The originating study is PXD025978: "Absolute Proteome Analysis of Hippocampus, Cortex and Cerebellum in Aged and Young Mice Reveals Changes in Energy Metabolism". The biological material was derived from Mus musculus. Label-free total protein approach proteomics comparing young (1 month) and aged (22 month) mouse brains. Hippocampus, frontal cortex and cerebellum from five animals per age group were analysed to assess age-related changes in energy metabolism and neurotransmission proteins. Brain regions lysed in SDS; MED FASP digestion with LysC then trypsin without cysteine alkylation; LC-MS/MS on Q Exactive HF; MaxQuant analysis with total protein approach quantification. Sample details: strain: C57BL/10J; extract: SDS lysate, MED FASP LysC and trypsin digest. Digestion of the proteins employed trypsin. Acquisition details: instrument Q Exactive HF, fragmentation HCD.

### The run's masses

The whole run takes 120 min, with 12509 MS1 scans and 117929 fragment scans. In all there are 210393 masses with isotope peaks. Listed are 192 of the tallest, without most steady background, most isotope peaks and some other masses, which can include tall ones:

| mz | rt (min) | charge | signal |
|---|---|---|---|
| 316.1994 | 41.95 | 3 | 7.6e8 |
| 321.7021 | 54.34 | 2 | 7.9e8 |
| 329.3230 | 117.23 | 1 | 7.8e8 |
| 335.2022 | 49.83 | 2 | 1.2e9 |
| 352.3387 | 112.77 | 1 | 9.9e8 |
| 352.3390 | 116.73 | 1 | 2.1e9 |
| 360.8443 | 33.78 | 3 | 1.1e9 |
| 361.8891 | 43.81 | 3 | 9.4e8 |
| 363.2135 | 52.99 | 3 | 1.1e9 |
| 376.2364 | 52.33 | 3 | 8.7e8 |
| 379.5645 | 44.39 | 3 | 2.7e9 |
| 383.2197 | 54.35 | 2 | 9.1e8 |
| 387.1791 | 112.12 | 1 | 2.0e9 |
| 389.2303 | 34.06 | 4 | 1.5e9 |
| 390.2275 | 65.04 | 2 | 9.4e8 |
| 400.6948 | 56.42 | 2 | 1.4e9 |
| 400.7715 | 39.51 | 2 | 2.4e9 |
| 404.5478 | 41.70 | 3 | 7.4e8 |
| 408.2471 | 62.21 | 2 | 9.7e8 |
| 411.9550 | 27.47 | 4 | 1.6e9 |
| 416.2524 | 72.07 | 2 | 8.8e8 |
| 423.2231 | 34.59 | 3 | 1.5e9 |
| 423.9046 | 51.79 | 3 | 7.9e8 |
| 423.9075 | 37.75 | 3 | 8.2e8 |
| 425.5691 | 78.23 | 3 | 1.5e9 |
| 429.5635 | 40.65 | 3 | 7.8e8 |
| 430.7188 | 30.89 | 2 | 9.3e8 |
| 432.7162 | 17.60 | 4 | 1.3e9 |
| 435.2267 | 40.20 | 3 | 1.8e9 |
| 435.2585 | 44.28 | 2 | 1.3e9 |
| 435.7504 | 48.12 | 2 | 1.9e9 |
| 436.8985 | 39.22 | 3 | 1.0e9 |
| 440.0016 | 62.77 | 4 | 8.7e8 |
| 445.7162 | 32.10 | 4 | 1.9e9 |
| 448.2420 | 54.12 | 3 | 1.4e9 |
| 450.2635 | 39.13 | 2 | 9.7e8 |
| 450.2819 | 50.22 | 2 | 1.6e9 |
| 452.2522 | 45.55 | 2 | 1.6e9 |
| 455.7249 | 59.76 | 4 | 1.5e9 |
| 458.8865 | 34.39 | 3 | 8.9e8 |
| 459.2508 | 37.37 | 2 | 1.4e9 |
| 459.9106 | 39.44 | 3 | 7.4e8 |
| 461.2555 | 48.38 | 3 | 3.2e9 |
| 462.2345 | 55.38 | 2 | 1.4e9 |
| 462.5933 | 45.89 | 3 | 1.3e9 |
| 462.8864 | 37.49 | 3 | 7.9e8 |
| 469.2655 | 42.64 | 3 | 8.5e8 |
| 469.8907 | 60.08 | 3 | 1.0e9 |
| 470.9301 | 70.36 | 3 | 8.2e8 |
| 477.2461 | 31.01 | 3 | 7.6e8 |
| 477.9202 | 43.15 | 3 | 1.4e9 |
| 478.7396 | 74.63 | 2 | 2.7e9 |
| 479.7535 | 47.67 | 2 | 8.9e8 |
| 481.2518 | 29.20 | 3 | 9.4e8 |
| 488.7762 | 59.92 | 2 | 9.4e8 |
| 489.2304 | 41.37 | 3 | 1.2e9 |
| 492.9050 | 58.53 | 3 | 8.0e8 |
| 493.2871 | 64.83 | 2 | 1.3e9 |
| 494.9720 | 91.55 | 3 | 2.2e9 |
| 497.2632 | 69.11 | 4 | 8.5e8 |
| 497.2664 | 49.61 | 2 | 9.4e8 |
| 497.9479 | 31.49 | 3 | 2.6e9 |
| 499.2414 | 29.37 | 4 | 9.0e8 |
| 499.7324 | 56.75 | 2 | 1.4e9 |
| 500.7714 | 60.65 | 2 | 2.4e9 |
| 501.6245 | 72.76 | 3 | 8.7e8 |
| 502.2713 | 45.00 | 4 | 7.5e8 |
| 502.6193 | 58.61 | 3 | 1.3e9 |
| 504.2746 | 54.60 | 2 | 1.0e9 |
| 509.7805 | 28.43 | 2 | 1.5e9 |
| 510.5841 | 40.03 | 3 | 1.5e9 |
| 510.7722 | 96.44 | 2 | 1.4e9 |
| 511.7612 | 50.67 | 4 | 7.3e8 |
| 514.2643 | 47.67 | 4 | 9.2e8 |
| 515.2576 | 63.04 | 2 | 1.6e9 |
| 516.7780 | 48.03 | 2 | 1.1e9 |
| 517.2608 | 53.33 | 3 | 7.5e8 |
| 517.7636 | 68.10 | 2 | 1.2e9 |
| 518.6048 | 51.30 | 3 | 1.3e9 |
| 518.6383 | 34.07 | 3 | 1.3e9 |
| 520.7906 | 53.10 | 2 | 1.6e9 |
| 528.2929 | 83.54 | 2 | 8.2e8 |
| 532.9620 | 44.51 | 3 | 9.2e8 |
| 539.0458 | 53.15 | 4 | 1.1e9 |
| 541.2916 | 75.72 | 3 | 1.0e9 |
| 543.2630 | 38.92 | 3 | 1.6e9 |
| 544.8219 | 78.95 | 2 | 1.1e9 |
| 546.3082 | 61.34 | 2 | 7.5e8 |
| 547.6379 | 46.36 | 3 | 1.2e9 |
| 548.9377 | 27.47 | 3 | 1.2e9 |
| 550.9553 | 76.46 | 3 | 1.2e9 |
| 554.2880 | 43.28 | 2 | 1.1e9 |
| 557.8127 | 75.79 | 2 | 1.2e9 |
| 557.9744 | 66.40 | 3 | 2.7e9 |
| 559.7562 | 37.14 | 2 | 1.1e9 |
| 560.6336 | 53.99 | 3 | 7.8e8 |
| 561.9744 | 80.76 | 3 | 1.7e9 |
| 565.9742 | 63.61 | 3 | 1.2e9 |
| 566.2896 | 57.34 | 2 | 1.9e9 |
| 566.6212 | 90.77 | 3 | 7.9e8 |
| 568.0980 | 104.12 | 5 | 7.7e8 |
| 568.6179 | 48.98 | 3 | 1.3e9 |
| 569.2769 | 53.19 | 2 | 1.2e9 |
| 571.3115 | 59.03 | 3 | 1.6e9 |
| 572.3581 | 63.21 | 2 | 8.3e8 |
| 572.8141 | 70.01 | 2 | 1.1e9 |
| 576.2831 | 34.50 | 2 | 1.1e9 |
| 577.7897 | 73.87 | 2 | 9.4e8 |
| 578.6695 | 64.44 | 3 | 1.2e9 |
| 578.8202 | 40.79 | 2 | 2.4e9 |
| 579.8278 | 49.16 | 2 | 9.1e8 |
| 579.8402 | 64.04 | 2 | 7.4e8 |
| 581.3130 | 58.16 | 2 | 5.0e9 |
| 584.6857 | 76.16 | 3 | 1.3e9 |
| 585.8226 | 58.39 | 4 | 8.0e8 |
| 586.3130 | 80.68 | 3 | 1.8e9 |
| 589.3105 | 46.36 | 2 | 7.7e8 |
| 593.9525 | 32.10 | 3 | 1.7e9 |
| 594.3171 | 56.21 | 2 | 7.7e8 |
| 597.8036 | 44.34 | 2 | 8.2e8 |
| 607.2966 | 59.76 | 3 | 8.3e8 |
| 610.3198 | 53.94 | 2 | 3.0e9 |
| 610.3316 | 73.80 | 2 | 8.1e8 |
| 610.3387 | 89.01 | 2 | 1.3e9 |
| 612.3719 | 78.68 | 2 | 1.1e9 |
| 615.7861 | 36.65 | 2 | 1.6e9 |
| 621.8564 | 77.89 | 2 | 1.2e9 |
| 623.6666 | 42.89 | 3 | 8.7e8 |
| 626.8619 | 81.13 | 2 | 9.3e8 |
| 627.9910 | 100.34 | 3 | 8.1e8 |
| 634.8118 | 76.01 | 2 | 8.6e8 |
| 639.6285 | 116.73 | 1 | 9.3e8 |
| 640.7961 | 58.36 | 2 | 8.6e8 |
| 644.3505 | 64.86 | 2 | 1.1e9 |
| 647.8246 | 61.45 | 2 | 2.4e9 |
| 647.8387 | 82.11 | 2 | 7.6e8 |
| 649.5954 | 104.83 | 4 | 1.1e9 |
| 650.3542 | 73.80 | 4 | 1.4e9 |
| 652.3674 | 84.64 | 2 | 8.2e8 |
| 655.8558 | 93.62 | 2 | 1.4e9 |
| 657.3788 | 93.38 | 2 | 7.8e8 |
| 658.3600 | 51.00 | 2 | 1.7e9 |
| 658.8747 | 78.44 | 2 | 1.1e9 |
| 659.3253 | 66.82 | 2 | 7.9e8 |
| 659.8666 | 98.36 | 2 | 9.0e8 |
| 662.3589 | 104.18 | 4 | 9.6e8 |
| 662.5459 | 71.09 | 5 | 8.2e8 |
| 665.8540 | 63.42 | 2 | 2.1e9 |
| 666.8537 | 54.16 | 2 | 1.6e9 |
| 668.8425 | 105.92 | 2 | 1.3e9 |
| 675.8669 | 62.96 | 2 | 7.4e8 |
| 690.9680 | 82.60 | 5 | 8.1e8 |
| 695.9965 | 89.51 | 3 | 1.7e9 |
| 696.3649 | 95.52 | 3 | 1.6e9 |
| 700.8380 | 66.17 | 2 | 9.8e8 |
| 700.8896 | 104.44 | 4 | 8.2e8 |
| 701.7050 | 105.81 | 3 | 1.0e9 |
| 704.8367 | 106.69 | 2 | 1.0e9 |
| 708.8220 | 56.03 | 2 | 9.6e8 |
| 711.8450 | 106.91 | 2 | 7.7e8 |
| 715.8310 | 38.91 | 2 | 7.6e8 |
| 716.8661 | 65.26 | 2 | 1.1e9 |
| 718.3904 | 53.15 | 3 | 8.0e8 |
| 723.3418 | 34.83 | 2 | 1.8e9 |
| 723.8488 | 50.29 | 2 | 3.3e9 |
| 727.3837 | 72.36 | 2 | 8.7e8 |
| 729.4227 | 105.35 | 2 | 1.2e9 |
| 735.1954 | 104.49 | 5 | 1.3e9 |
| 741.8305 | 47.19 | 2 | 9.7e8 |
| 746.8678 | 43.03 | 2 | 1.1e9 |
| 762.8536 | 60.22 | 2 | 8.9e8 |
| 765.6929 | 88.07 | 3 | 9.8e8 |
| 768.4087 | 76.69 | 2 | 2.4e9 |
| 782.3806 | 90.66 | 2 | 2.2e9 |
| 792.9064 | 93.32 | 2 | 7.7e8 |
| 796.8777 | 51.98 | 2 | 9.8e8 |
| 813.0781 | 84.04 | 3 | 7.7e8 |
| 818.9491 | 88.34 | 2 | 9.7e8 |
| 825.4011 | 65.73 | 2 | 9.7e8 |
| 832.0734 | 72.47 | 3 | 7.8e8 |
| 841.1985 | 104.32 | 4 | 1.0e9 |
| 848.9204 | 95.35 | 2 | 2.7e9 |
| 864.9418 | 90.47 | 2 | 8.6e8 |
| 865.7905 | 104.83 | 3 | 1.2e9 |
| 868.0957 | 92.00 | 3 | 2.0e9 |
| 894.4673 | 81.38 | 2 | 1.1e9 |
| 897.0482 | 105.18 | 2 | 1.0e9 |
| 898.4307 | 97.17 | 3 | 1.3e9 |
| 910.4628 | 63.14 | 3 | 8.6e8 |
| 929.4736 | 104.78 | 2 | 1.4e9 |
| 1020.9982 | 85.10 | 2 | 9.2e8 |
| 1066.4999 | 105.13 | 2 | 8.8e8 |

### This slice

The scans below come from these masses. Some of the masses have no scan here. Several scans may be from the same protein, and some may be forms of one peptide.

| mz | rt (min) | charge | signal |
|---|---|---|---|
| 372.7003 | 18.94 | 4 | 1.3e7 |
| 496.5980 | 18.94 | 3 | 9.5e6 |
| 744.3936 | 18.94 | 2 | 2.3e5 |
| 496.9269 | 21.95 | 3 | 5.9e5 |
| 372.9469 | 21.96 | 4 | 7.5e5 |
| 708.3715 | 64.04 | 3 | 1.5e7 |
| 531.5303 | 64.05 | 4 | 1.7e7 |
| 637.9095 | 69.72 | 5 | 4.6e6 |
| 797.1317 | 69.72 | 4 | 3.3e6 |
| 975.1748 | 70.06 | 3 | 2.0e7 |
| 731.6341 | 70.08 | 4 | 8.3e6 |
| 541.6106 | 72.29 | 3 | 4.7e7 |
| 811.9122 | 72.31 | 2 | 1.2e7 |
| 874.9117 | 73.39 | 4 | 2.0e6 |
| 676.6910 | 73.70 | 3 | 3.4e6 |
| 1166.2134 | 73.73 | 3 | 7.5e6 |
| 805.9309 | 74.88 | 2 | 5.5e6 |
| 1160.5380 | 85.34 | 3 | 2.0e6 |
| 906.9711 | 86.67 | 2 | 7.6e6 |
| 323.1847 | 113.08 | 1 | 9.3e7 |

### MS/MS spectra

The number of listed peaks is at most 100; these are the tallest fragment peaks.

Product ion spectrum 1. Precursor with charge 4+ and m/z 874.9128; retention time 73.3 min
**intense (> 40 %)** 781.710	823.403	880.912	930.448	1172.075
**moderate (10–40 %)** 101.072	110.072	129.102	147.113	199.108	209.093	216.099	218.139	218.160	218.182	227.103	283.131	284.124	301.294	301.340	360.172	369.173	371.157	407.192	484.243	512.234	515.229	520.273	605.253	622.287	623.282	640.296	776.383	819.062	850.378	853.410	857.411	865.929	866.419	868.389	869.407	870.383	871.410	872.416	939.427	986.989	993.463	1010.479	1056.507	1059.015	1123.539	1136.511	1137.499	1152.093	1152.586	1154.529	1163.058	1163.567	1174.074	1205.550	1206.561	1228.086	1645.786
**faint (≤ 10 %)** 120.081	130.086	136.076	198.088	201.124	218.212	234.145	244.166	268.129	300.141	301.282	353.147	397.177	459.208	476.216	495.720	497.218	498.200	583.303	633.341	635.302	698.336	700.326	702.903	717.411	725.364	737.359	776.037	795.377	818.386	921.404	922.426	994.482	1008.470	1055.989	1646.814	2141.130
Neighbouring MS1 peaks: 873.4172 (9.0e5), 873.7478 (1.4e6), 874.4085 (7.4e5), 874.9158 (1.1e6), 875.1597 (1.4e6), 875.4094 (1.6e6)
Candidates, best first:
1) QPPTSEPMASQPEGSLVDGQRVPDTAWDGTQSK (98%)
Protein: Spectrin beta chain (Sptbn2, Q68FG2)
Annotation: 101.072 (a1) | 129.102 (y1-H2O) | 130.086 (y1-NH3) | 147.113 (y1) | 198.088 (internal-SQ-H2O) | 199.108 (internal-PT) | 201.124 (internal-SL) | 209.093 (b2-NH3) | 216.099 (internal-SQ) | 227.103 (internal-EP) | 234.145 (y2) | 284.124 (internal-PEG) | 371.157 (internal-PEGS) | 407.192 (b4-NH3) | 484.243 (internal-PEGSL) | 512.234 (internal-PPTSE) | 515.229 (internal-PMASQ) | 520.273 (y5) | 622.287 (b6-H2O) | 635.302 (y6) | 640.296 (b6) | 781.710 (y22^3) | 823.403 (y15^2) | 850.378 (b8-H2O) | 853.410 (y24^3) | 868.389 (b8) | 880.912 (y16^2) | 921.404 (b9-H2O) | 930.448 (y17^2) | 939.427 (b9) | 986.989 (y18^2) | 993.463 (y9) | 1059.015 (y20^2) | 1123.539 (y21^2) | 1136.511 (b11-H2O) | 1137.499 (b11-NH3) | 1154.529 (b11) | 1163.058 (y22-H2O^2) | 1163.567 (y22-NH3^2) | 1172.075 (y22^2) | 1205.550 (y11) | 1206.561 (y11 13C) | 1645.786 (y15)

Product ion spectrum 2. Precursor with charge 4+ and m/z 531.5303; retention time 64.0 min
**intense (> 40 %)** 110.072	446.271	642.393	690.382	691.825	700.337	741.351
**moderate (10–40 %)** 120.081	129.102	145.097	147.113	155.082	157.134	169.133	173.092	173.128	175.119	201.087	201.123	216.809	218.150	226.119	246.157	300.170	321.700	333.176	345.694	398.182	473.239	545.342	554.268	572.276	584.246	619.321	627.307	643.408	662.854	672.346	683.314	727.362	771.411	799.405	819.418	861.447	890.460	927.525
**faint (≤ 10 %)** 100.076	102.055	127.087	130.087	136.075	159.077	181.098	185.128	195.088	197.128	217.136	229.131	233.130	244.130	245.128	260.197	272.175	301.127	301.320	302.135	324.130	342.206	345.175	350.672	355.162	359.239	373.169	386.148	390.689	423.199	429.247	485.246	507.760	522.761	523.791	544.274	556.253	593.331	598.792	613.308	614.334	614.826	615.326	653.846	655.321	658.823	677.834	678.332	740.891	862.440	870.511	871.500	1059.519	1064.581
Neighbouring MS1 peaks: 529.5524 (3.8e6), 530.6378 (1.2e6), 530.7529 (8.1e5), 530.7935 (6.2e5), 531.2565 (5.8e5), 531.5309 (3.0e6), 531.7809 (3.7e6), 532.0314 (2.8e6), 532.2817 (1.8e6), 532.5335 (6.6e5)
Candidates, best first:
1) DARAASAGVPYHGEVPVSLAR (99%)
Protein: Spectrin beta chain (Sptbn2, Q68FG2)
Annotation: 102.055 (imm(E)) | 110.072 (imm(H)) | 136.075 (imm(Y)) | 157.134 (internal-LA-CO) | 159.077 (a2) | 169.133 (internal-VP-CO) | 173.128 (internal-SL-CO) | 175.119 (y1) | 185.128 (internal-LA) | 195.088 (internal-HG) | 197.128 (internal-VP) | 201.123 (internal-SL) | 229.131 (y2-NH3) | 246.157 (y2) | 301.127 (internal-YH) | 321.700 (y6^2) | 324.130 (internal-HGE) | 350.672 (b8^2) | 359.239 (y3) | 398.182 (internal-PYH) | 423.199 (internal-HGEV) | 429.247 (y4-NH3) | 446.271 (y4) | 485.246 (b5) | 523.791 (y10-H2O^2) | 545.342 (y5) | 554.268 (b6-H2O) | 572.276 (b6) | 584.246 (internal-PYHGE) | 598.792 (b12^2) | 627.307 (b13^2) | 642.393 (y6) | 653.846 (y12-H2O^2) | 662.854 (y12^2) | 672.346 (a8) | 683.314 (b8-NH3) | 691.825 (b14^2) | 700.337 (b8) | 740.891 (y14^2) | 771.411 (a9) | 799.405 (b9) | 870.511 (y8) | 927.525 (y9) | 1059.519 (b11) | 1064.581 (y10)

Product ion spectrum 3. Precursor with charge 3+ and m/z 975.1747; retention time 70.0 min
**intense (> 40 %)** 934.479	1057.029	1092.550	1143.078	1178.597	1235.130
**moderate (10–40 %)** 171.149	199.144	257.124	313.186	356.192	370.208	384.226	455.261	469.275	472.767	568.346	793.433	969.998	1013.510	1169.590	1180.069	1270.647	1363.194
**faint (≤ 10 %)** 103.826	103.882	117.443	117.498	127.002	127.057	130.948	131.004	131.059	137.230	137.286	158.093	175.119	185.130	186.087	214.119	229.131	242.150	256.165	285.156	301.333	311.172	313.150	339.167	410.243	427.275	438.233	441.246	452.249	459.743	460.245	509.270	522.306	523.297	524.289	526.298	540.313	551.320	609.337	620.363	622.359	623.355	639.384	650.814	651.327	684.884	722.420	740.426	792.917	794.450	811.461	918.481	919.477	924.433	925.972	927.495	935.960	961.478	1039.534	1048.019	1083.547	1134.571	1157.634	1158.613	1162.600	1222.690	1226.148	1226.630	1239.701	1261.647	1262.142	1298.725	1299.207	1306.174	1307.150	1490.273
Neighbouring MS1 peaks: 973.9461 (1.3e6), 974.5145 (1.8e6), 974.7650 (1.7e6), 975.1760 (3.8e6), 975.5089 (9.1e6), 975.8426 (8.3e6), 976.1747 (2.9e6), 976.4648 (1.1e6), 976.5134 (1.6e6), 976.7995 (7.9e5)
Candidates, best first:
1) VVNAAIATASSAPGESEEPVVPSASRGLTR (99%)
Protein: Spectrin beta chain (Sptbn2, Q68FG2)
Annotation: 158.093 (y1-NH3) | 171.149 (a2) | 175.119 (y1) | 185.130 (internal-AI) | 186.087 (internal-NA) | 199.144 (b2) | 214.119 (internal-VN) | 256.165 (internal-AAI) | 257.124 (internal-NAA) | 285.156 (internal-VNA) | 313.150 (internal-SAPG) | 313.186 (b3) | 356.192 (internal-VNAA) | 370.208 (internal-NAAI) | 384.226 (b4) | 438.233 (b5-NH3) | 455.261 (b5) | 472.767 (y9^2) | 522.306 (y10^2) | 551.320 (b6-NH3) | 568.346 (b6) | 620.363 (y12^2) | 622.359 (b7-NH3) | 639.384 (b7) | 684.884 (y13^2) | 722.420 (b8-H2O) | 740.426 (b8) | 792.917 (y15^2) | 794.450 (b9-NH3) | 811.461 (b9) | 925.972 (y18-NH3^2) | 927.495 (y9-NH3) | 934.479 (y18^2) | 961.478 (y19-NH3^2) | 969.998 (y19^2) | 1013.510 (y20^2) | 1039.534 (b12-NH3) | 1048.019 (y21-H2O^2) | 1057.029 (y21^2) | 1083.547 (y22-H2O^2) | 1092.550 (y22^2) | 1134.571 (y23-NH3^2) | 1143.078 (y23^2) | 1169.590 (y24-H2O^2) | 1178.597 (y24^2) | 1222.690 (y12-NH3) | 1226.630 (y25-NH3^2) | 1235.130 (y25^2) | 1239.701 (y12) | 1261.647 (y26-H2O^2) | 1262.142 (y26-NH3^2) | 1270.647 (y26^2) | 1306.174 (y27^2) | 1363.194 (y28^2)

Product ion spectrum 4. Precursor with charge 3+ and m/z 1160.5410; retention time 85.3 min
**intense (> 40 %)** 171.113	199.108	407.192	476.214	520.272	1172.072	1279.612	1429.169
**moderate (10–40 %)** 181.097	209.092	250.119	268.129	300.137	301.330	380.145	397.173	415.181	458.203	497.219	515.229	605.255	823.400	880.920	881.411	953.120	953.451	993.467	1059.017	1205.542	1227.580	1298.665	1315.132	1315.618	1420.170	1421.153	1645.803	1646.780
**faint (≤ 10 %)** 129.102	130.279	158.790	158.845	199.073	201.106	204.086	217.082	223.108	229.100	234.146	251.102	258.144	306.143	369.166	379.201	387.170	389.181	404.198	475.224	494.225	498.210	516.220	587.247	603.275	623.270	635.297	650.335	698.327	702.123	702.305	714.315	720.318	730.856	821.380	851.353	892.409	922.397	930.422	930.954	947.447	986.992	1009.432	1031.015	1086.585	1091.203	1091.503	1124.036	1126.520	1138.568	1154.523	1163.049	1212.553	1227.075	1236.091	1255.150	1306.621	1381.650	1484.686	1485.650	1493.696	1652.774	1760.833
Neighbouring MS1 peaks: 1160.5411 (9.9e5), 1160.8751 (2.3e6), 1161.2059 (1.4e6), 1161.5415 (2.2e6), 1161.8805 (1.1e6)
Against scan 1, this peptide measures about 17.02 Da lighter. Shared peaks include scan 1's y9, y11, y15, y15^2, y16^2, y18^2, y20^2 and y22^2. Moved by the same mass: scan 1's b6 to 623.270, b8 to 851.353, b9 to 922.397.
Candidates, best first:
1) (-17.03)-QPPTSEPMASQPEGSLVDGQRVPDTAWDGTQSK (99%)
Protein: Spectrin beta chain (Sptbn2, Q68FG2)
Annotation: 129.102 (y1-H2O) | 171.113 (internal-PT-CO) | 181.097 (a2) | 199.073 (internal-SE-H2O) | 199.108 (internal-PT) | 201.106 (internal-PM-CO) | 209.092 (b2) | 217.082 (internal-SE) | 229.100 (internal-PM) | 234.146 (y2) | 258.144 (internal-GSL) | 300.137 (internal-PMA) | 306.143 (b3) | 379.201 (a4) | 387.170 (internal-PMAS) | 389.181 (b4-H2O) | 407.192 (b4) | 415.181 (internal-PTSE) | 476.214 (b5-H2O) | 494.225 (b5) | 515.229 (internal-PMASQ) | 520.272 (y5) | 603.275 (y11^2) | 605.255 (b6-H2O) | 623.270 (b6) | 635.297 (y6) | 702.305 (b7-H2O) | 720.318 (b7) | 730.856 (y13^2) | 821.380 (y7) | 823.400 (y15^2) | 851.353 (b8) | 880.920 (y16^2) | 892.409 (y8) | 922.397 (b9) | 986.992 (y18^2) | 993.467 (y9) | 1009.432 (b10) | 1059.017 (y20^2) | 1154.523 (prec-H2O^3) | 1163.049 (y22-H2O^2) | 1172.072 (y22^2) | 1205.542 (y11) | 1227.075 (y23-H2O^2) | 1227.580 (y23-NH3^2) | 1236.091 (y23^2) | 1279.612 (y24^2) | 1306.621 (y25-NH3^2) | 1315.132 (y25^2) | 1420.170 (y27-H2O^2) | 1429.169 (y27^2) | 1484.686 (y28-H2O^2) | 1493.696 (y28^2) | 1645.803 (y15) | 1760.833 (y16)

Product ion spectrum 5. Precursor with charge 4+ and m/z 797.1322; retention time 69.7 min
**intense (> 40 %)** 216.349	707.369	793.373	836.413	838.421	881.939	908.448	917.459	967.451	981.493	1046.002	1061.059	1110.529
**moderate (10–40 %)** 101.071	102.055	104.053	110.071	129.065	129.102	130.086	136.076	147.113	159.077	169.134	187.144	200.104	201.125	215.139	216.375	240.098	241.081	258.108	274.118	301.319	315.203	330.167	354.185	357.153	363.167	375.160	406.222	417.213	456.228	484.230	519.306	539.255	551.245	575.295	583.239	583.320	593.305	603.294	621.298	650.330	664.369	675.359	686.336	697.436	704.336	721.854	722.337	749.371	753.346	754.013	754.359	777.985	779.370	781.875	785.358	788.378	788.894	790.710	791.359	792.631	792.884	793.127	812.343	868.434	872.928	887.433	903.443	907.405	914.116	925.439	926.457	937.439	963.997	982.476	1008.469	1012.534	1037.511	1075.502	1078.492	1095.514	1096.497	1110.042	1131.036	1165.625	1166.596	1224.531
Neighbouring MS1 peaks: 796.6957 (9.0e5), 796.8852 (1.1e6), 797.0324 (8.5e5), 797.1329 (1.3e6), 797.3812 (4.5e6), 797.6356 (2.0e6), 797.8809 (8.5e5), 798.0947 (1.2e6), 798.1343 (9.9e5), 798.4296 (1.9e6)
Candidates, best first:
1) SSEAAHGATLPTRGPELSAQEQMEGMLCRK (99%)
Protein: Spectrin beta chain (Sptbn2, Q68FG2)
Annotation: 101.071 (imm(Q)) | 102.055 (imm(E)) | 104.053 (imm(M)) | 110.071 (imm(H)) | 129.065 (internal-GA) | 129.102 (y1-H2O) | 130.086 (y1-NH3) | 147.113 (y1) | 159.077 (internal-SA) | 187.144 (internal-TL-CO) | 200.104 (internal-AQ) | 201.125 (internal-LS) | 215.139 (internal-TL) | 240.098 (internal-QE-H2O) | 258.108 (internal-QE) | 330.167 (internal-ELS) | 354.185 (y6^2) | 406.222 (y3) | 484.230 (y8^2) | 519.306 (y4) | 539.255 (y9-H2O^2) | 583.239 (b6) | 707.369 (y6) | 754.359 (y20^3) | 781.875 (b16^2) | 792.631 (prec-H2O^4) | 792.884 (prec-NH3^4) | 812.343 (b9) | 836.413 (y7) | 838.421 (b17^2) | 868.434 (y24^3) | 872.928 (b18-H2O^2) | 881.939 (b18^2) | 908.448 (b19-H2O^2) | 914.116 (y25^3) | 917.459 (b19^2) | 925.439 (b10) | 967.451 (y8) | 981.493 (b20^2) | 1037.511 (b21-NH3^2) | 1046.002 (b21^2) | 1078.492 (y9-NH3) | 1095.514 (y9) | 1110.042 (b22^2) | 1131.036 (y20^2) | 1224.531 (y10)

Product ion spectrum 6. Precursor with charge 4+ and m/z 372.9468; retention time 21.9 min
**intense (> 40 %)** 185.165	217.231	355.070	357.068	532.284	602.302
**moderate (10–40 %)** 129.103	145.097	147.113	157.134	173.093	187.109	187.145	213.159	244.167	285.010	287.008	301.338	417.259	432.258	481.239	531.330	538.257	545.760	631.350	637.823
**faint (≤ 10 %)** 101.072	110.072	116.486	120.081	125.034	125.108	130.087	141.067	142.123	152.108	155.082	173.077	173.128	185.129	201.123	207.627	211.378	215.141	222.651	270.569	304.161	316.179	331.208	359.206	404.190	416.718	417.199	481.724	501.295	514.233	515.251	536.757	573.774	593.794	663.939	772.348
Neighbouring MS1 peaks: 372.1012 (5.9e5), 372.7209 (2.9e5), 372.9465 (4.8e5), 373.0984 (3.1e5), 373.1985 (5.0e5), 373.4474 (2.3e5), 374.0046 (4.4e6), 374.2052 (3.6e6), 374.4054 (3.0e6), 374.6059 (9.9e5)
Candidates, best first:
1) LTALEEREN(+0.98)ERK (98%)
Protein: Spectrin beta chain (Sptbn2, Q68FG2)
Annotation: 129.103 (y1-H2O) | 130.087 (y1-NH3) | 147.113 (y1) | 152.108 (y2^2) | 187.145 (a2) | 207.627 (y3-H2O^2) | 215.141 (b2) | 416.718 (y6^2) | 432.258 (y3) | 481.239 (y7^2) | 536.757 (y8-H2O^2) | 545.760 (y8^2) | 602.302 (y9^2) | 637.823 (y10^2)

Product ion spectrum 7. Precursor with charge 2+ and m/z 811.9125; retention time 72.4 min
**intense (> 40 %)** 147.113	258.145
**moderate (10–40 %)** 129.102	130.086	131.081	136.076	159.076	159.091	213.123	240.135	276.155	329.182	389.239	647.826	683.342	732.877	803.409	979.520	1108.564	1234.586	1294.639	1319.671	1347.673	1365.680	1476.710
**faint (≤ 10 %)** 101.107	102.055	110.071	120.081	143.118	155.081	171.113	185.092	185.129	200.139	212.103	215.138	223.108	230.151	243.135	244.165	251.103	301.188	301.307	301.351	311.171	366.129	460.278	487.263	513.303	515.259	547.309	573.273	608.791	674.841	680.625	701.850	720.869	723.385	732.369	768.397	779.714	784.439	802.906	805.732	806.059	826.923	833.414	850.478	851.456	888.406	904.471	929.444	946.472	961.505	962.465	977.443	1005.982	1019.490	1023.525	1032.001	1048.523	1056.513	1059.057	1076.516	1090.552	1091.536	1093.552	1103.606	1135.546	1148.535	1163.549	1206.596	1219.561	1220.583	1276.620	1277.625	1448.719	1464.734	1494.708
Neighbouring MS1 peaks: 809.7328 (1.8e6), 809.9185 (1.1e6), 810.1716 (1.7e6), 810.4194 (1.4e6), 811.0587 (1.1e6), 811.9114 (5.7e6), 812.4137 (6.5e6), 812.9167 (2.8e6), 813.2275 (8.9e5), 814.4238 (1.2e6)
Candidates, best first:
1) SAVAWEERFSALEK (99%)
Protein: Spectrin beta chain (Sptbn2, Q68FG2)
Annotation: 101.107 (imm(K)) | 102.055 (imm(E)) | 120.081 (imm(F)) | 129.102 (y1-H2O) | 130.086 (y1-NH3) | 131.081 (a2) | 143.118 (internal-AV-CO) | 147.113 (y1) | 159.076 (b2) | 159.091 (imm(W)) | 171.113 (internal-AV) | 185.129 (internal-AL) | 215.138 (internal-LE-CO) | 230.151 (a3) | 240.135 (b3-H2O) | 243.135 (internal-LE) | 258.145 (b3) | 276.155 (y2) | 301.188 (a4) | 311.171 (b4-H2O) | 329.182 (b4) | 389.239 (y3) | 460.278 (y4) | 487.263 (a5) | 515.259 (b5) | 547.309 (y5) | 573.273 (b10-H2O^2) | 608.791 (b11-H2O^2) | 647.826 (y10^2) | 683.342 (y11^2) | 732.877 (y12^2) | 768.397 (y13^2) | 802.906 (prec-H2O^2) | 803.409 (prec-H2O^2 13C) | 850.478 (y7) | 929.444 (b8) | 961.505 (y8-H2O) | 979.520 (y8) | 1048.523 (a9) | 1076.516 (b9) | 1090.552 (y9-H2O) | 1091.536 (y9-NH3) | 1108.564 (y9) | 1135.546 (a10) | 1163.549 (b10) | 1206.596 (a11) | 1234.586 (b11) | 1276.620 (y10-H2O) | 1277.625 (y10-NH3) | 1294.639 (y10) | 1319.671 (a12) | 1347.673 (b12) | 1365.680 (y11) | 1448.719 (a13) | 1464.734 (y12) | 1476.710 (b13)

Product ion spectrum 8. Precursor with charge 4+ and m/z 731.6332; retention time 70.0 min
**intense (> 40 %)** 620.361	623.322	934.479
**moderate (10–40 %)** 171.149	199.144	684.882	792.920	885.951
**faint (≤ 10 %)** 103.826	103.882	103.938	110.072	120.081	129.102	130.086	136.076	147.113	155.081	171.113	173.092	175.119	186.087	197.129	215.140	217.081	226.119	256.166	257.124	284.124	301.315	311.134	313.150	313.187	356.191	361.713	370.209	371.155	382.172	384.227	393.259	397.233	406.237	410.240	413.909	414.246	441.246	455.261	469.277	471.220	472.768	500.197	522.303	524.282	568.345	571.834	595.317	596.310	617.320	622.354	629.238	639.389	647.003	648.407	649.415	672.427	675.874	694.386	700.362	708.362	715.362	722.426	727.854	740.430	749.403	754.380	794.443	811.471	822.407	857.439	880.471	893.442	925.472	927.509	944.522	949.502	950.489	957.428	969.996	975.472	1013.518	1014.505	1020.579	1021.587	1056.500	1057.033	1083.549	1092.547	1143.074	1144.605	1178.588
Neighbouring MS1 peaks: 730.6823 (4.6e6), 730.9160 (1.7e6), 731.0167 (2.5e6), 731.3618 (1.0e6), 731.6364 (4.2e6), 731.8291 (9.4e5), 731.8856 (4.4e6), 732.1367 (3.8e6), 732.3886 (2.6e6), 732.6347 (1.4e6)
The same neutral mass as scan 3, at another charge and at about the same time. The peaks in common include that scan's y15^2, y18^2, y19^2, y20^2, y21^2, y22^2, y23^2 and y24^2.
Candidates, best first:
1) VVNAAIATASSAPGESEEPVVPSASRGLTR (99%)
Protein: Spectrin beta chain (Sptbn2, Q68FG2)
Annotation: 155.081 (internal-PG) | 171.113 (internal-GL) | 171.149 (a2) | 173.092 (internal-AT) | 175.119 (y1) | 186.087 (internal-NA) | 197.129 (internal-PV) | 199.144 (b2) | 215.140 (internal-LT) | 217.081 (internal-ES) | 226.119 (internal-APG) | 256.166 (internal-AAI) | 257.124 (internal-NAA) | 284.124 (internal-PGE) | 313.150 (internal-SAPG) | 313.187 (b3) | 356.191 (internal-VNAA) | 370.209 (internal-NAAI) | 371.155 (internal-PGES) | 384.227 (b4) | 413.909 (y12^3) | 414.246 (internal-SRGL) | 455.261 (b5) | 472.768 (y9^2) | 500.197 (internal-PGESE) | 522.303 (y10^2) | 568.345 (b6) | 571.834 (y11^2) | 620.361 (y12^2) | 622.354 (b7-NH3) | 623.322 (y18^3) | 629.238 (internal-PGESEE) | 639.389 (b7) | 647.003 (y19^3) | 675.874 (y13-H2O^2) | 684.882 (y13^2) | 722.426 (b8-H2O) | 740.430 (b8) | 749.403 (y14^2) | 792.920 (y15^2) | 794.443 (b9-NH3) | 811.471 (b9) | 857.439 (y16^2) | 885.951 (y17^2) | 925.472 (y18-H2O^2) | 927.509 (y9-NH3) | 934.479 (y18^2) | 944.522 (y9) | 969.996 (y19^2) | 1013.518 (y20^2) | 1057.033 (y21^2) | 1083.549 (y22-H2O^2) | 1092.547 (y22^2) | 1143.074 (y23^2) | 1178.588 (y24^2)

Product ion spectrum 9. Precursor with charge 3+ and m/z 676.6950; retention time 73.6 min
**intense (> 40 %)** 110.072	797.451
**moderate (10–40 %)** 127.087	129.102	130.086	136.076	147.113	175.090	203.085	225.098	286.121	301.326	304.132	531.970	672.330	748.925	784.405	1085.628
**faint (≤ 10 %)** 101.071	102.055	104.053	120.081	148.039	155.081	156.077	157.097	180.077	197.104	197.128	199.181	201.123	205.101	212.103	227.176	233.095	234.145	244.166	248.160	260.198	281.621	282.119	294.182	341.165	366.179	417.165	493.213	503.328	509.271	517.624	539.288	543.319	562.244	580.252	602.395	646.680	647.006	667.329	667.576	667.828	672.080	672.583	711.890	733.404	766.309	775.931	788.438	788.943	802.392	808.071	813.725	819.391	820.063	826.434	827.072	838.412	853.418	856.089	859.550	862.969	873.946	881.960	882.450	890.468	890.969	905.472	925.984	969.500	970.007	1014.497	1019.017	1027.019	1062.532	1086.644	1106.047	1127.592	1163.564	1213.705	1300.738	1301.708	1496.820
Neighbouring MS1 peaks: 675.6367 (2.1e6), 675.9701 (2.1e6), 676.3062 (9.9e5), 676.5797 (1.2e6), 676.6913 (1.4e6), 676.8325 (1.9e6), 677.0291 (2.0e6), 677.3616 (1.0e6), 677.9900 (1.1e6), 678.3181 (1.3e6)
Candidates, best first:
1) AMTMPPVSQPEGSIVLRSK (99%)
Protein: Spectrin beta chain (Sptbn2, Q68FG2)
Annotation: 101.071 (imm(Q)) | 102.055 (imm(E)) | 104.053 (imm(M)) | 129.102 (y1-H2O) | 130.086 (y1-NH3) | 147.113 (y1) | 175.090 (a2) | 203.085 (b2) | 234.145 (y2) | 286.121 (b3-H2O) | 294.182 (internal-PPV) | 304.132 (b3) | 417.165 (b4-H2O) | 503.328 (y4) | 509.271 (internal-PPVSQ) | 543.319 (y10^2) | 602.395 (y5) | 748.925 (y14^2) | 788.438 (y15-H2O^2) | 788.943 (y15-NH3^2) | 797.451 (y15^2) | 859.550 (y8) | 862.969 (y16^2) | 970.007 (y18-H2O^2) | 1085.628 (y10) | 1213.705 (y11) | 1300.738 (y12) | 1496.820 (y14)

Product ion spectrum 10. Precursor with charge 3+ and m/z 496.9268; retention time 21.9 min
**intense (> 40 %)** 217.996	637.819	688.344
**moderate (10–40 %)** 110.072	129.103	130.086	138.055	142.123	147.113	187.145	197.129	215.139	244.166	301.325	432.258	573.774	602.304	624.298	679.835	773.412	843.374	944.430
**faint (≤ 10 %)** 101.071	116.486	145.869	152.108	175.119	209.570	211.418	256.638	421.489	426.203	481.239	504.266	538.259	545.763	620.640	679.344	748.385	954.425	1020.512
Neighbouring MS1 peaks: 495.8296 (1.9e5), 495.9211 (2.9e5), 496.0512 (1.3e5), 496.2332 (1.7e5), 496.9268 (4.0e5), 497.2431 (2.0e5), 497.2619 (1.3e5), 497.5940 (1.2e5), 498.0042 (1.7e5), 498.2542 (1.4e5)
Same neutral mass as scan 6, at another charge and at about the same time. Shared peaks include scan 6's b2, y1, y2^2, y3, y7^2, y8^2, y9^2 and y10^2.
Candidates, best first:
1) LTALEEREN(+0.98)ERK (98%)
Protein: Spectrin beta chain (Sptbn2, Q68FG2)
Annotation: 129.103 (y1-H2O) | 130.086 (y1-NH3) | 147.113 (y1) | 152.108 (y2^2) | 187.145 (a2) | 197.129 (b2-H2O) | 215.139 (b2) | 432.258 (y3) | 481.239 (y7^2) | 545.763 (y8^2) | 602.304 (y9^2) | 637.819 (y10^2) | 679.344 (y11-H2O^2) | 679.835 (y11-NH3^2) | 688.344 (y11^2)

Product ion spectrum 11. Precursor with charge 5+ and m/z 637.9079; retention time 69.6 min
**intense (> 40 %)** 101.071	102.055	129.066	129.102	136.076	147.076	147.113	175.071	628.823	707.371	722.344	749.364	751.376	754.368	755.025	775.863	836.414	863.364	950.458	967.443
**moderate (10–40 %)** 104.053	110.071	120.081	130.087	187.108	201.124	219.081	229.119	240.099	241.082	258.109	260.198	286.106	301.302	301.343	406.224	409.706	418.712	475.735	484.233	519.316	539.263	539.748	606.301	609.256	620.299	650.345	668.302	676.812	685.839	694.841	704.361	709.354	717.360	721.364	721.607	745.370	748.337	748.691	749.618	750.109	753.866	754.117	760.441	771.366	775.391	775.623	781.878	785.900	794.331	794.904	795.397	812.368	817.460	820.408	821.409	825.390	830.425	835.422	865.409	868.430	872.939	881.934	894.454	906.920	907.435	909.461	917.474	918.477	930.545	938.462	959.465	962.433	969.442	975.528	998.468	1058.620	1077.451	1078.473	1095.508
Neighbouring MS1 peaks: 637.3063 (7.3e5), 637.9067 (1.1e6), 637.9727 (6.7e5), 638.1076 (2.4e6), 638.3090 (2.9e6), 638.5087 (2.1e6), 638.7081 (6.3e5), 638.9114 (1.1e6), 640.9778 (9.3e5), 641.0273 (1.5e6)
Same neutral mass as scan 5, at another charge and at about the same time. Shared peaks include that scan's y4, y6, y7, y8, y8^2, y9, y20^3 and y24^3.
Candidates, best first:
1) SSEAAHGATLPTRGPELSAQEQMEGMLCRK (99%)
Protein: Spectrin beta chain (Sptbn2, Q68FG2)
Annotation: 101.071 (imm(Q)) | 102.055 (imm(E)) | 104.053 (imm(M)) | 110.071 (imm(H)) | 129.102 (y1-H2O) | 130.087 (y1-NH3) | 147.076 (a2) | 147.113 (y1) | 175.071 (b2) | 286.106 (b3-H2O) | 406.224 (y3) | 409.706 (y7-H2O^2) | 418.712 (y7^2) | 484.233 (y8^2) | 519.316 (y4) | 539.263 (y9-H2O^2) | 539.748 (y9-NH3^2) | 650.345 (y5) | 668.302 (y11-NH3^2) | 676.812 (y11^2) | 707.371 (y6) | 717.360 (b15^2) | 754.368 (y20^3) | 781.878 (b16^2) | 794.331 (b9-H2O) | 812.368 (b9) | 836.414 (y7) | 868.430 (y24^3) | 872.939 (b18-H2O^2) | 881.934 (b18^2) | 907.435 (b10-H2O) | 917.474 (b19^2) | 967.443 (y8) | 1078.473 (y9-NH3) | 1095.508 (y9)

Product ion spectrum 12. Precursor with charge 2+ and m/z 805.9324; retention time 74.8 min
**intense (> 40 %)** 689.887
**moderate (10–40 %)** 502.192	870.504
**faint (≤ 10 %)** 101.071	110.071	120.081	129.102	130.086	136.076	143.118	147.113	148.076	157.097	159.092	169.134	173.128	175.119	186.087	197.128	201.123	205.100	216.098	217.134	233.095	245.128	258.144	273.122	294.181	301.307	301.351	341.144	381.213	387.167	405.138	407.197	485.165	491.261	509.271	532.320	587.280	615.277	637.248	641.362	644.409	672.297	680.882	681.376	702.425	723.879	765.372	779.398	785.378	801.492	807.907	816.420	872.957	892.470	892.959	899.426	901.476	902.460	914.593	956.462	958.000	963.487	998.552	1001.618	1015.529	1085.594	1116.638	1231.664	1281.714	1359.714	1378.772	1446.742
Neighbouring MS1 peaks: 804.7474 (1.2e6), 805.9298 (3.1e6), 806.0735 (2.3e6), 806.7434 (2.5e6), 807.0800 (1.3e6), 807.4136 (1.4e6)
Candidates, best first:
1) TMPPVSQPEGSIVLR (99%)
Protein: Spectrin beta chain (Sptbn2, Q68FG2)
Annotation: 101.071 (imm(Q)) | 169.134 (internal-PV-CO) | 173.128 (internal-SI-CO) | 175.119 (y1) | 197.128 (internal-PV) | 201.123 (internal-SI) | 205.100 (a2) | 216.098 (internal-SQ) | 233.095 (b2) | 258.144 (internal-GSI) | 294.181 (internal-PPV) | 381.213 (internal-PPVS) | 509.271 (internal-PPVSQ) | 641.362 (y12^2) | 644.409 (y6) | 680.882 (y13-H2O^2) | 681.376 (y13-NH3^2) | 689.887 (y13^2) | 870.504 (y8) | 1085.594 (y10) | 1281.714 (y12) | 1378.772 (y13)

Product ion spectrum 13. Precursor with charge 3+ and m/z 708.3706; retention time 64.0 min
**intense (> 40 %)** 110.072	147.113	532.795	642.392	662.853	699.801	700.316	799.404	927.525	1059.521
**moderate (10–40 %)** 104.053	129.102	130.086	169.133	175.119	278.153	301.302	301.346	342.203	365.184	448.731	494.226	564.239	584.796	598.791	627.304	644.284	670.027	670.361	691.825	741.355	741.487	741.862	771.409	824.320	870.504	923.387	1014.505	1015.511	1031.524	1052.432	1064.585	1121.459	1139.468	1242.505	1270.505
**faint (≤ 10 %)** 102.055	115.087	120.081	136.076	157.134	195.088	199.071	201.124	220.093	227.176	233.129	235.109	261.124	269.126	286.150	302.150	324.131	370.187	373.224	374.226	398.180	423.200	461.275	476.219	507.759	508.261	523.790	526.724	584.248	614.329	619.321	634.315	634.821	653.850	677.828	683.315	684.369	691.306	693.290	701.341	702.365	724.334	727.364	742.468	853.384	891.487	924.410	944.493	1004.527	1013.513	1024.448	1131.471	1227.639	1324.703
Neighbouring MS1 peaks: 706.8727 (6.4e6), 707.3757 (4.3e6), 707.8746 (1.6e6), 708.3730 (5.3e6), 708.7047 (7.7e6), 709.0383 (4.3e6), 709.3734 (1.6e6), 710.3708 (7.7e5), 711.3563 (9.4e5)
Same neutral mass as scan 2, in a different charge state and at about the same time. The peaks in common include that scan's b13^2, b14^2, y1, y6, y8, y9, y10 and y12^2.
Candidates, best first:
1) DARAASAGVPYHGEVPVSLAR (90%)
Protein: Spectrin beta chain (Sptbn2, Q68FG2)
Annotation: 102.055 (imm(E)) | 110.072 (imm(H)) | 136.076 (imm(Y)) | 175.119 (y1) | 195.088 (internal-HG) | 201.124 (internal-SL) | 233.129 (internal-PY-CO) | 261.124 (internal-PY) | 324.131 (internal-HGE) | 398.180 (internal-PYH) | 423.200 (internal-HGEV) | 448.731 (b10^2) | 523.790 (y10-H2O^2) | 532.795 (y10^2) | 584.248 (internal-PYHGE) | 598.791 (b12^2) | 614.329 (y11^2) | 627.304 (b13^2) | 642.392 (y6) | 653.850 (y12-H2O^2) | 662.853 (y12^2) | 670.027 (y20^3) | 670.361 (y20^3 13C) | 683.315 (b8-NH3) | 691.825 (b14^2) | 702.365 (prec-H2O^3) | 741.355 (b15^2) | 741.862 (b15^2 13C) | 771.409 (a9) | 799.404 (b9) | 870.504 (y8) | 927.525 (y9) | 1031.524 (a11) | 1059.521 (b11) | 1064.585 (y10) | 1227.639 (y11) | 1324.703 (y12)

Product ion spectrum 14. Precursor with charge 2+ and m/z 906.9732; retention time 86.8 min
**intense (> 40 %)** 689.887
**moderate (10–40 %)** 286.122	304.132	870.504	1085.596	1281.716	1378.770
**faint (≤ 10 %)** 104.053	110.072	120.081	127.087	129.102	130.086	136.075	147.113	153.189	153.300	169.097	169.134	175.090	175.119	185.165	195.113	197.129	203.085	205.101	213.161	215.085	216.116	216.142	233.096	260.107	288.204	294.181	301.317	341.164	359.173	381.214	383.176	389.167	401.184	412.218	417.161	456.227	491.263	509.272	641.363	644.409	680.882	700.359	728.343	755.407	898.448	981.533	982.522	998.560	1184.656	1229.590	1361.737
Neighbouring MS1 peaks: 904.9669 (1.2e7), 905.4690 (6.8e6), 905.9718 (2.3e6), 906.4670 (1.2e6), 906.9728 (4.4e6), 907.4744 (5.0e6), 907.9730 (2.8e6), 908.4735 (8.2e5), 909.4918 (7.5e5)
Compared with scan 12, this peptide measures about 202.08 Da heavier. Shared peaks include scan 12's y1, y6, y8, y10, y12, y12^2, y13 and y13^2.
Candidates, best first:
1) AMTMPPVSQPEGSIVLR (99%)
Protein: Spectrin beta chain (Sptbn2, Q68FG2)
Annotation: 104.053 (imm(M)) | 169.134 (internal-PV-CO) | 175.090 (a2) | 175.119 (y1) | 185.165 (internal-IV-CO) | 195.113 (internal-PP) | 197.129 (internal-PV) | 203.085 (b2) | 205.101 (internal-MT-CO) | 213.161 (internal-IV) | 215.085 (internal-MT-H2O) | 233.096 (internal-MT) | 286.122 (b3-H2O) | 288.204 (y2) | 294.181 (internal-PPV) | 304.132 (b3) | 381.214 (internal-PPVS) | 412.218 (internal-PVSQ) | 417.161 (b4-H2O) | 509.272 (internal-PPVSQ) | 641.363 (y12^2) | 644.409 (y6) | 680.882 (y13-H2O^2) | 689.887 (y13^2) | 728.343 (b7) | 755.407 (y14^2) | 870.504 (y8) | 981.533 (y9-NH3) | 998.560 (y9) | 1085.596 (y10) | 1184.656 (y11) | 1281.716 (y12) | 1361.737 (y13-NH3) | 1378.770 (y13)

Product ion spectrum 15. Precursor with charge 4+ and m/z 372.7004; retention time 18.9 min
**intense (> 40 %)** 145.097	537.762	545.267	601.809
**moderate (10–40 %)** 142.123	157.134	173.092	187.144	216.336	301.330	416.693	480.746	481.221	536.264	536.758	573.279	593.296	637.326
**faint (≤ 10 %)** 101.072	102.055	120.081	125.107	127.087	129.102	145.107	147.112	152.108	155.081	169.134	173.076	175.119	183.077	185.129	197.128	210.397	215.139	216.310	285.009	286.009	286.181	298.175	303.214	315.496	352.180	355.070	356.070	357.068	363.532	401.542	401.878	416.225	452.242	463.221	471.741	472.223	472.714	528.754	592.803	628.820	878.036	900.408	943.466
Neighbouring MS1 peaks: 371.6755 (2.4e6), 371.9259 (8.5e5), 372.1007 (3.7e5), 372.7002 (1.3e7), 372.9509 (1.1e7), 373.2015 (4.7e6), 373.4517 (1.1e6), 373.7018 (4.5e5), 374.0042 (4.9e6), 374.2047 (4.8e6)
Relative to scan 6, the neutral mass is about 0.99 Da lighter. Shared peaks include scan 6's b2, y1 and y2^2. Shifted by that mass, divided by the ion's charge: that scan's y6^2 to 416.225, y7^2 to 480.746, y8^2 to 545.267, y9^2 to 601.809, y10^2 to 637.326.
Candidates, best first:
1) LTALEERENERK (99%)
Protein: Spectrin beta chain (Sptbn2, Q68FG2)
Annotation: 102.055 (imm(E)) | 129.102 (y1-H2O) | 145.097 (internal-TA-CO) | 147.112 (y1) | 152.108 (y2^2) | 155.081 (internal-TA-H2O) | 157.134 (internal-AL-CO) | 173.092 (internal-TA) | 185.129 (internal-AL) | 187.144 (a2) | 197.128 (b2-H2O) | 215.139 (b2) | 303.214 (y2) | 401.542 (y9^3) | 401.878 (y9^3 13C) | 416.225 (y6^2) | 480.746 (y7^2) | 536.264 (y8-H2O^2) | 536.758 (y8-NH3^2) | 545.267 (y8^2) | 592.803 (y9-H2O^2) | 593.296 (b10^2) | 601.809 (y9^2) | 628.820 (y10-NH3^2) | 637.326 (y10^2) | 943.466 (y7-NH3)

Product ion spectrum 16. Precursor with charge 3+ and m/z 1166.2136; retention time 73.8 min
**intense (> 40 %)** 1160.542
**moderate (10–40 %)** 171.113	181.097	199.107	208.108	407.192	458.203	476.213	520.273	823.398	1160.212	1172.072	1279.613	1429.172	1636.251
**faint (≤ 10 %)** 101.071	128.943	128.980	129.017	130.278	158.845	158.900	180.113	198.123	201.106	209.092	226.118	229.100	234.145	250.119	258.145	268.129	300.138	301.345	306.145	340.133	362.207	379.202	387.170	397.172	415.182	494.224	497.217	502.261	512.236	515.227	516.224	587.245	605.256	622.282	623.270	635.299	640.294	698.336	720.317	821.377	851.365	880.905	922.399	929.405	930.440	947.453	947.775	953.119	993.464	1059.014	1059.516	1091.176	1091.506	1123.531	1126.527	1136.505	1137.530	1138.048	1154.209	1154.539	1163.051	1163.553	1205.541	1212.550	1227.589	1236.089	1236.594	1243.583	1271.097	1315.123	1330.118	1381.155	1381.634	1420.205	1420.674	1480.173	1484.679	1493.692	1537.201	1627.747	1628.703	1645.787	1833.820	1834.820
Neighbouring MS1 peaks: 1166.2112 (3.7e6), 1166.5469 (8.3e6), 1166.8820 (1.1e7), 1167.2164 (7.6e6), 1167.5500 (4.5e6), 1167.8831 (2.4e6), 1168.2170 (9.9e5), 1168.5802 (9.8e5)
The same neutral mass as scan 1, at another charge and at about the same time. The peaks in common include that scan's y11, y15, y15^2, y16^2, y17^2, y20^2, y21^2 and y22^2.
Candidates, best first:
1) QPPTSEPMASQPEGSLVDGQRVPDTAWDGTQSK (99%)
Protein: Spectrin beta chain (Sptbn2, Q68FG2)
Annotation: 101.071 (a1) | 171.113 (internal-PT-CO) | 181.097 (internal-PT-H2O) | 198.123 (a2) | 199.107 (internal-PT) | 201.106 (internal-PM-CO) | 208.108 (b2-H2O) | 209.092 (b2-NH3) | 226.118 (b2) | 229.100 (internal-PM) | 234.145 (y2) | 258.145 (internal-GSL) | 300.138 (internal-PMA) | 306.145 (b3-NH3) | 362.207 (y3) | 387.170 (internal-PMAS) | 407.192 (b4-NH3) | 415.182 (internal-PTSE) | 494.224 (b5-NH3) | 502.261 (y5-H2O) | 512.236 (internal-PPTSE) | 515.227 (internal-PMASQ) | 520.273 (y5) | 622.282 (b6-H2O) | 623.270 (b6-NH3) | 635.299 (y6) | 640.294 (b6) | 720.317 (b7-NH3) | 821.377 (y7) | 823.398 (y15^2) | 851.365 (b8-NH3) | 880.905 (y16^2) | 922.399 (b9-NH3) | 930.440 (y17^2) | 993.464 (y9) | 1059.014 (y20^2) | 1059.516 (y20^2 13C) | 1091.176 (y31^3) | 1091.506 (y31^3 13C) | 1123.531 (y21^2) | 1136.505 (b11-H2O) | 1137.530 (b22-H2O^2) | 1138.048 (b22-NH3^2) | 1160.212 (prec-H2O^3) | 1160.542 (prec-NH3^3) | 1163.051 (y22-H2O^2) | 1163.553 (y22-NH3^2) | 1172.072 (y22^2) | 1205.541 (y11) | 1227.589 (y23-NH3^2) | 1236.089 (y23^2) | 1236.594 (y23^2 13C) | 1243.583 (b24-H2O^2) | 1271.097 (y24-NH3^2) | 1279.613 (y24^2) | 1315.123 (y25^2) | 1330.118 (b26-NH3^2) | 1420.674 (y27-NH3^2) | 1429.172 (y27^2) | 1480.173 (b28-H2O^2) | 1484.679 (y28-H2O^2) | 1493.692 (y28^2) | 1537.201 (y29^2) | 1627.747 (y31-NH3^2) | 1636.251 (y31^2) | 1645.787 (y15) | 1833.820 (b18-H2O) | 1834.820 (b18-NH3)

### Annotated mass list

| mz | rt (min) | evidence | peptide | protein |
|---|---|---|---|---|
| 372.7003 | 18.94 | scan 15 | LTALEERENERK | Sptbn2 |
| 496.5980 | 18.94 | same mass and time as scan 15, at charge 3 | LTALEERENERK | Sptbn2 |
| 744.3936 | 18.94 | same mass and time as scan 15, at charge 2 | LTALEERENERK | Sptbn2 |
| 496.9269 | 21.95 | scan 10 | LTALEEREN(+0.98)ERK | Sptbn2 |
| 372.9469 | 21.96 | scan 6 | LTALEEREN(+0.98)ERK | Sptbn2 |
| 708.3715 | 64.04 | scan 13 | DARAASAGVPYHGEVPVSLAR | Sptbn2 |
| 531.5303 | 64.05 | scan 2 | DARAASAGVPYHGEVPVSLAR | Sptbn2 |
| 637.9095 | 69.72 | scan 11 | SSEAAHGATLPTRGPELSAQEQMEGMLCRK | Sptbn2 |
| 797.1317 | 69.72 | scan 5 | SSEAAHGATLPTRGPELSAQEQMEGMLCRK | Sptbn2 |
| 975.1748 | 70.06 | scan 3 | VVNAAIATASSAPGESEEPVVPSASRGLTR | Sptbn2 |
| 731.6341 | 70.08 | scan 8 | VVNAAIATASSAPGESEEPVVPSASRGLTR | Sptbn2 |
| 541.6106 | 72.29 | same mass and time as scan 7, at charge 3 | SAVAWEERFSALEK | Sptbn2 |
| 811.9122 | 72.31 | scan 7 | SAVAWEERFSALEK | Sptbn2 |
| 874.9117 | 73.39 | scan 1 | QPPTSEPMASQPEGSLVDGQRVPDTAWDGTQSK | Sptbn2 |
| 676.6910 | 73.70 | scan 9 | AMTMPPVSQPEGSIVLRSK | Sptbn2 |
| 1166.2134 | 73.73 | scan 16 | QPPTSEPMASQPEGSLVDGQRVPDTAWDGTQSK | Sptbn2 |
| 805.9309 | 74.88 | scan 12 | TMPPVSQPEGSIVLR | Sptbn2 |
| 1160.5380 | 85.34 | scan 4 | (-17.03)-QPPTSEPMASQPEGSLVDGQRVPDTAWDGTQSK | Sptbn2 |
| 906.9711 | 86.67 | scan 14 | AMTMPPVSQPEGSIVLR | Sptbn2 |
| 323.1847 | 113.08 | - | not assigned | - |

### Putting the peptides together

- Scans 1, 2, 3, 4, 5, 6, 7, 8, 9, 10, 11, 12, 13, 14, 15 and 16: 9 peptides of Spectrin beta chain (Sptbn2, Q68FG2). These scans cover residues 2061-2086, 2097-2129, 2199-2228, 2260-2280 and 2322-2370 of its 2388 residues.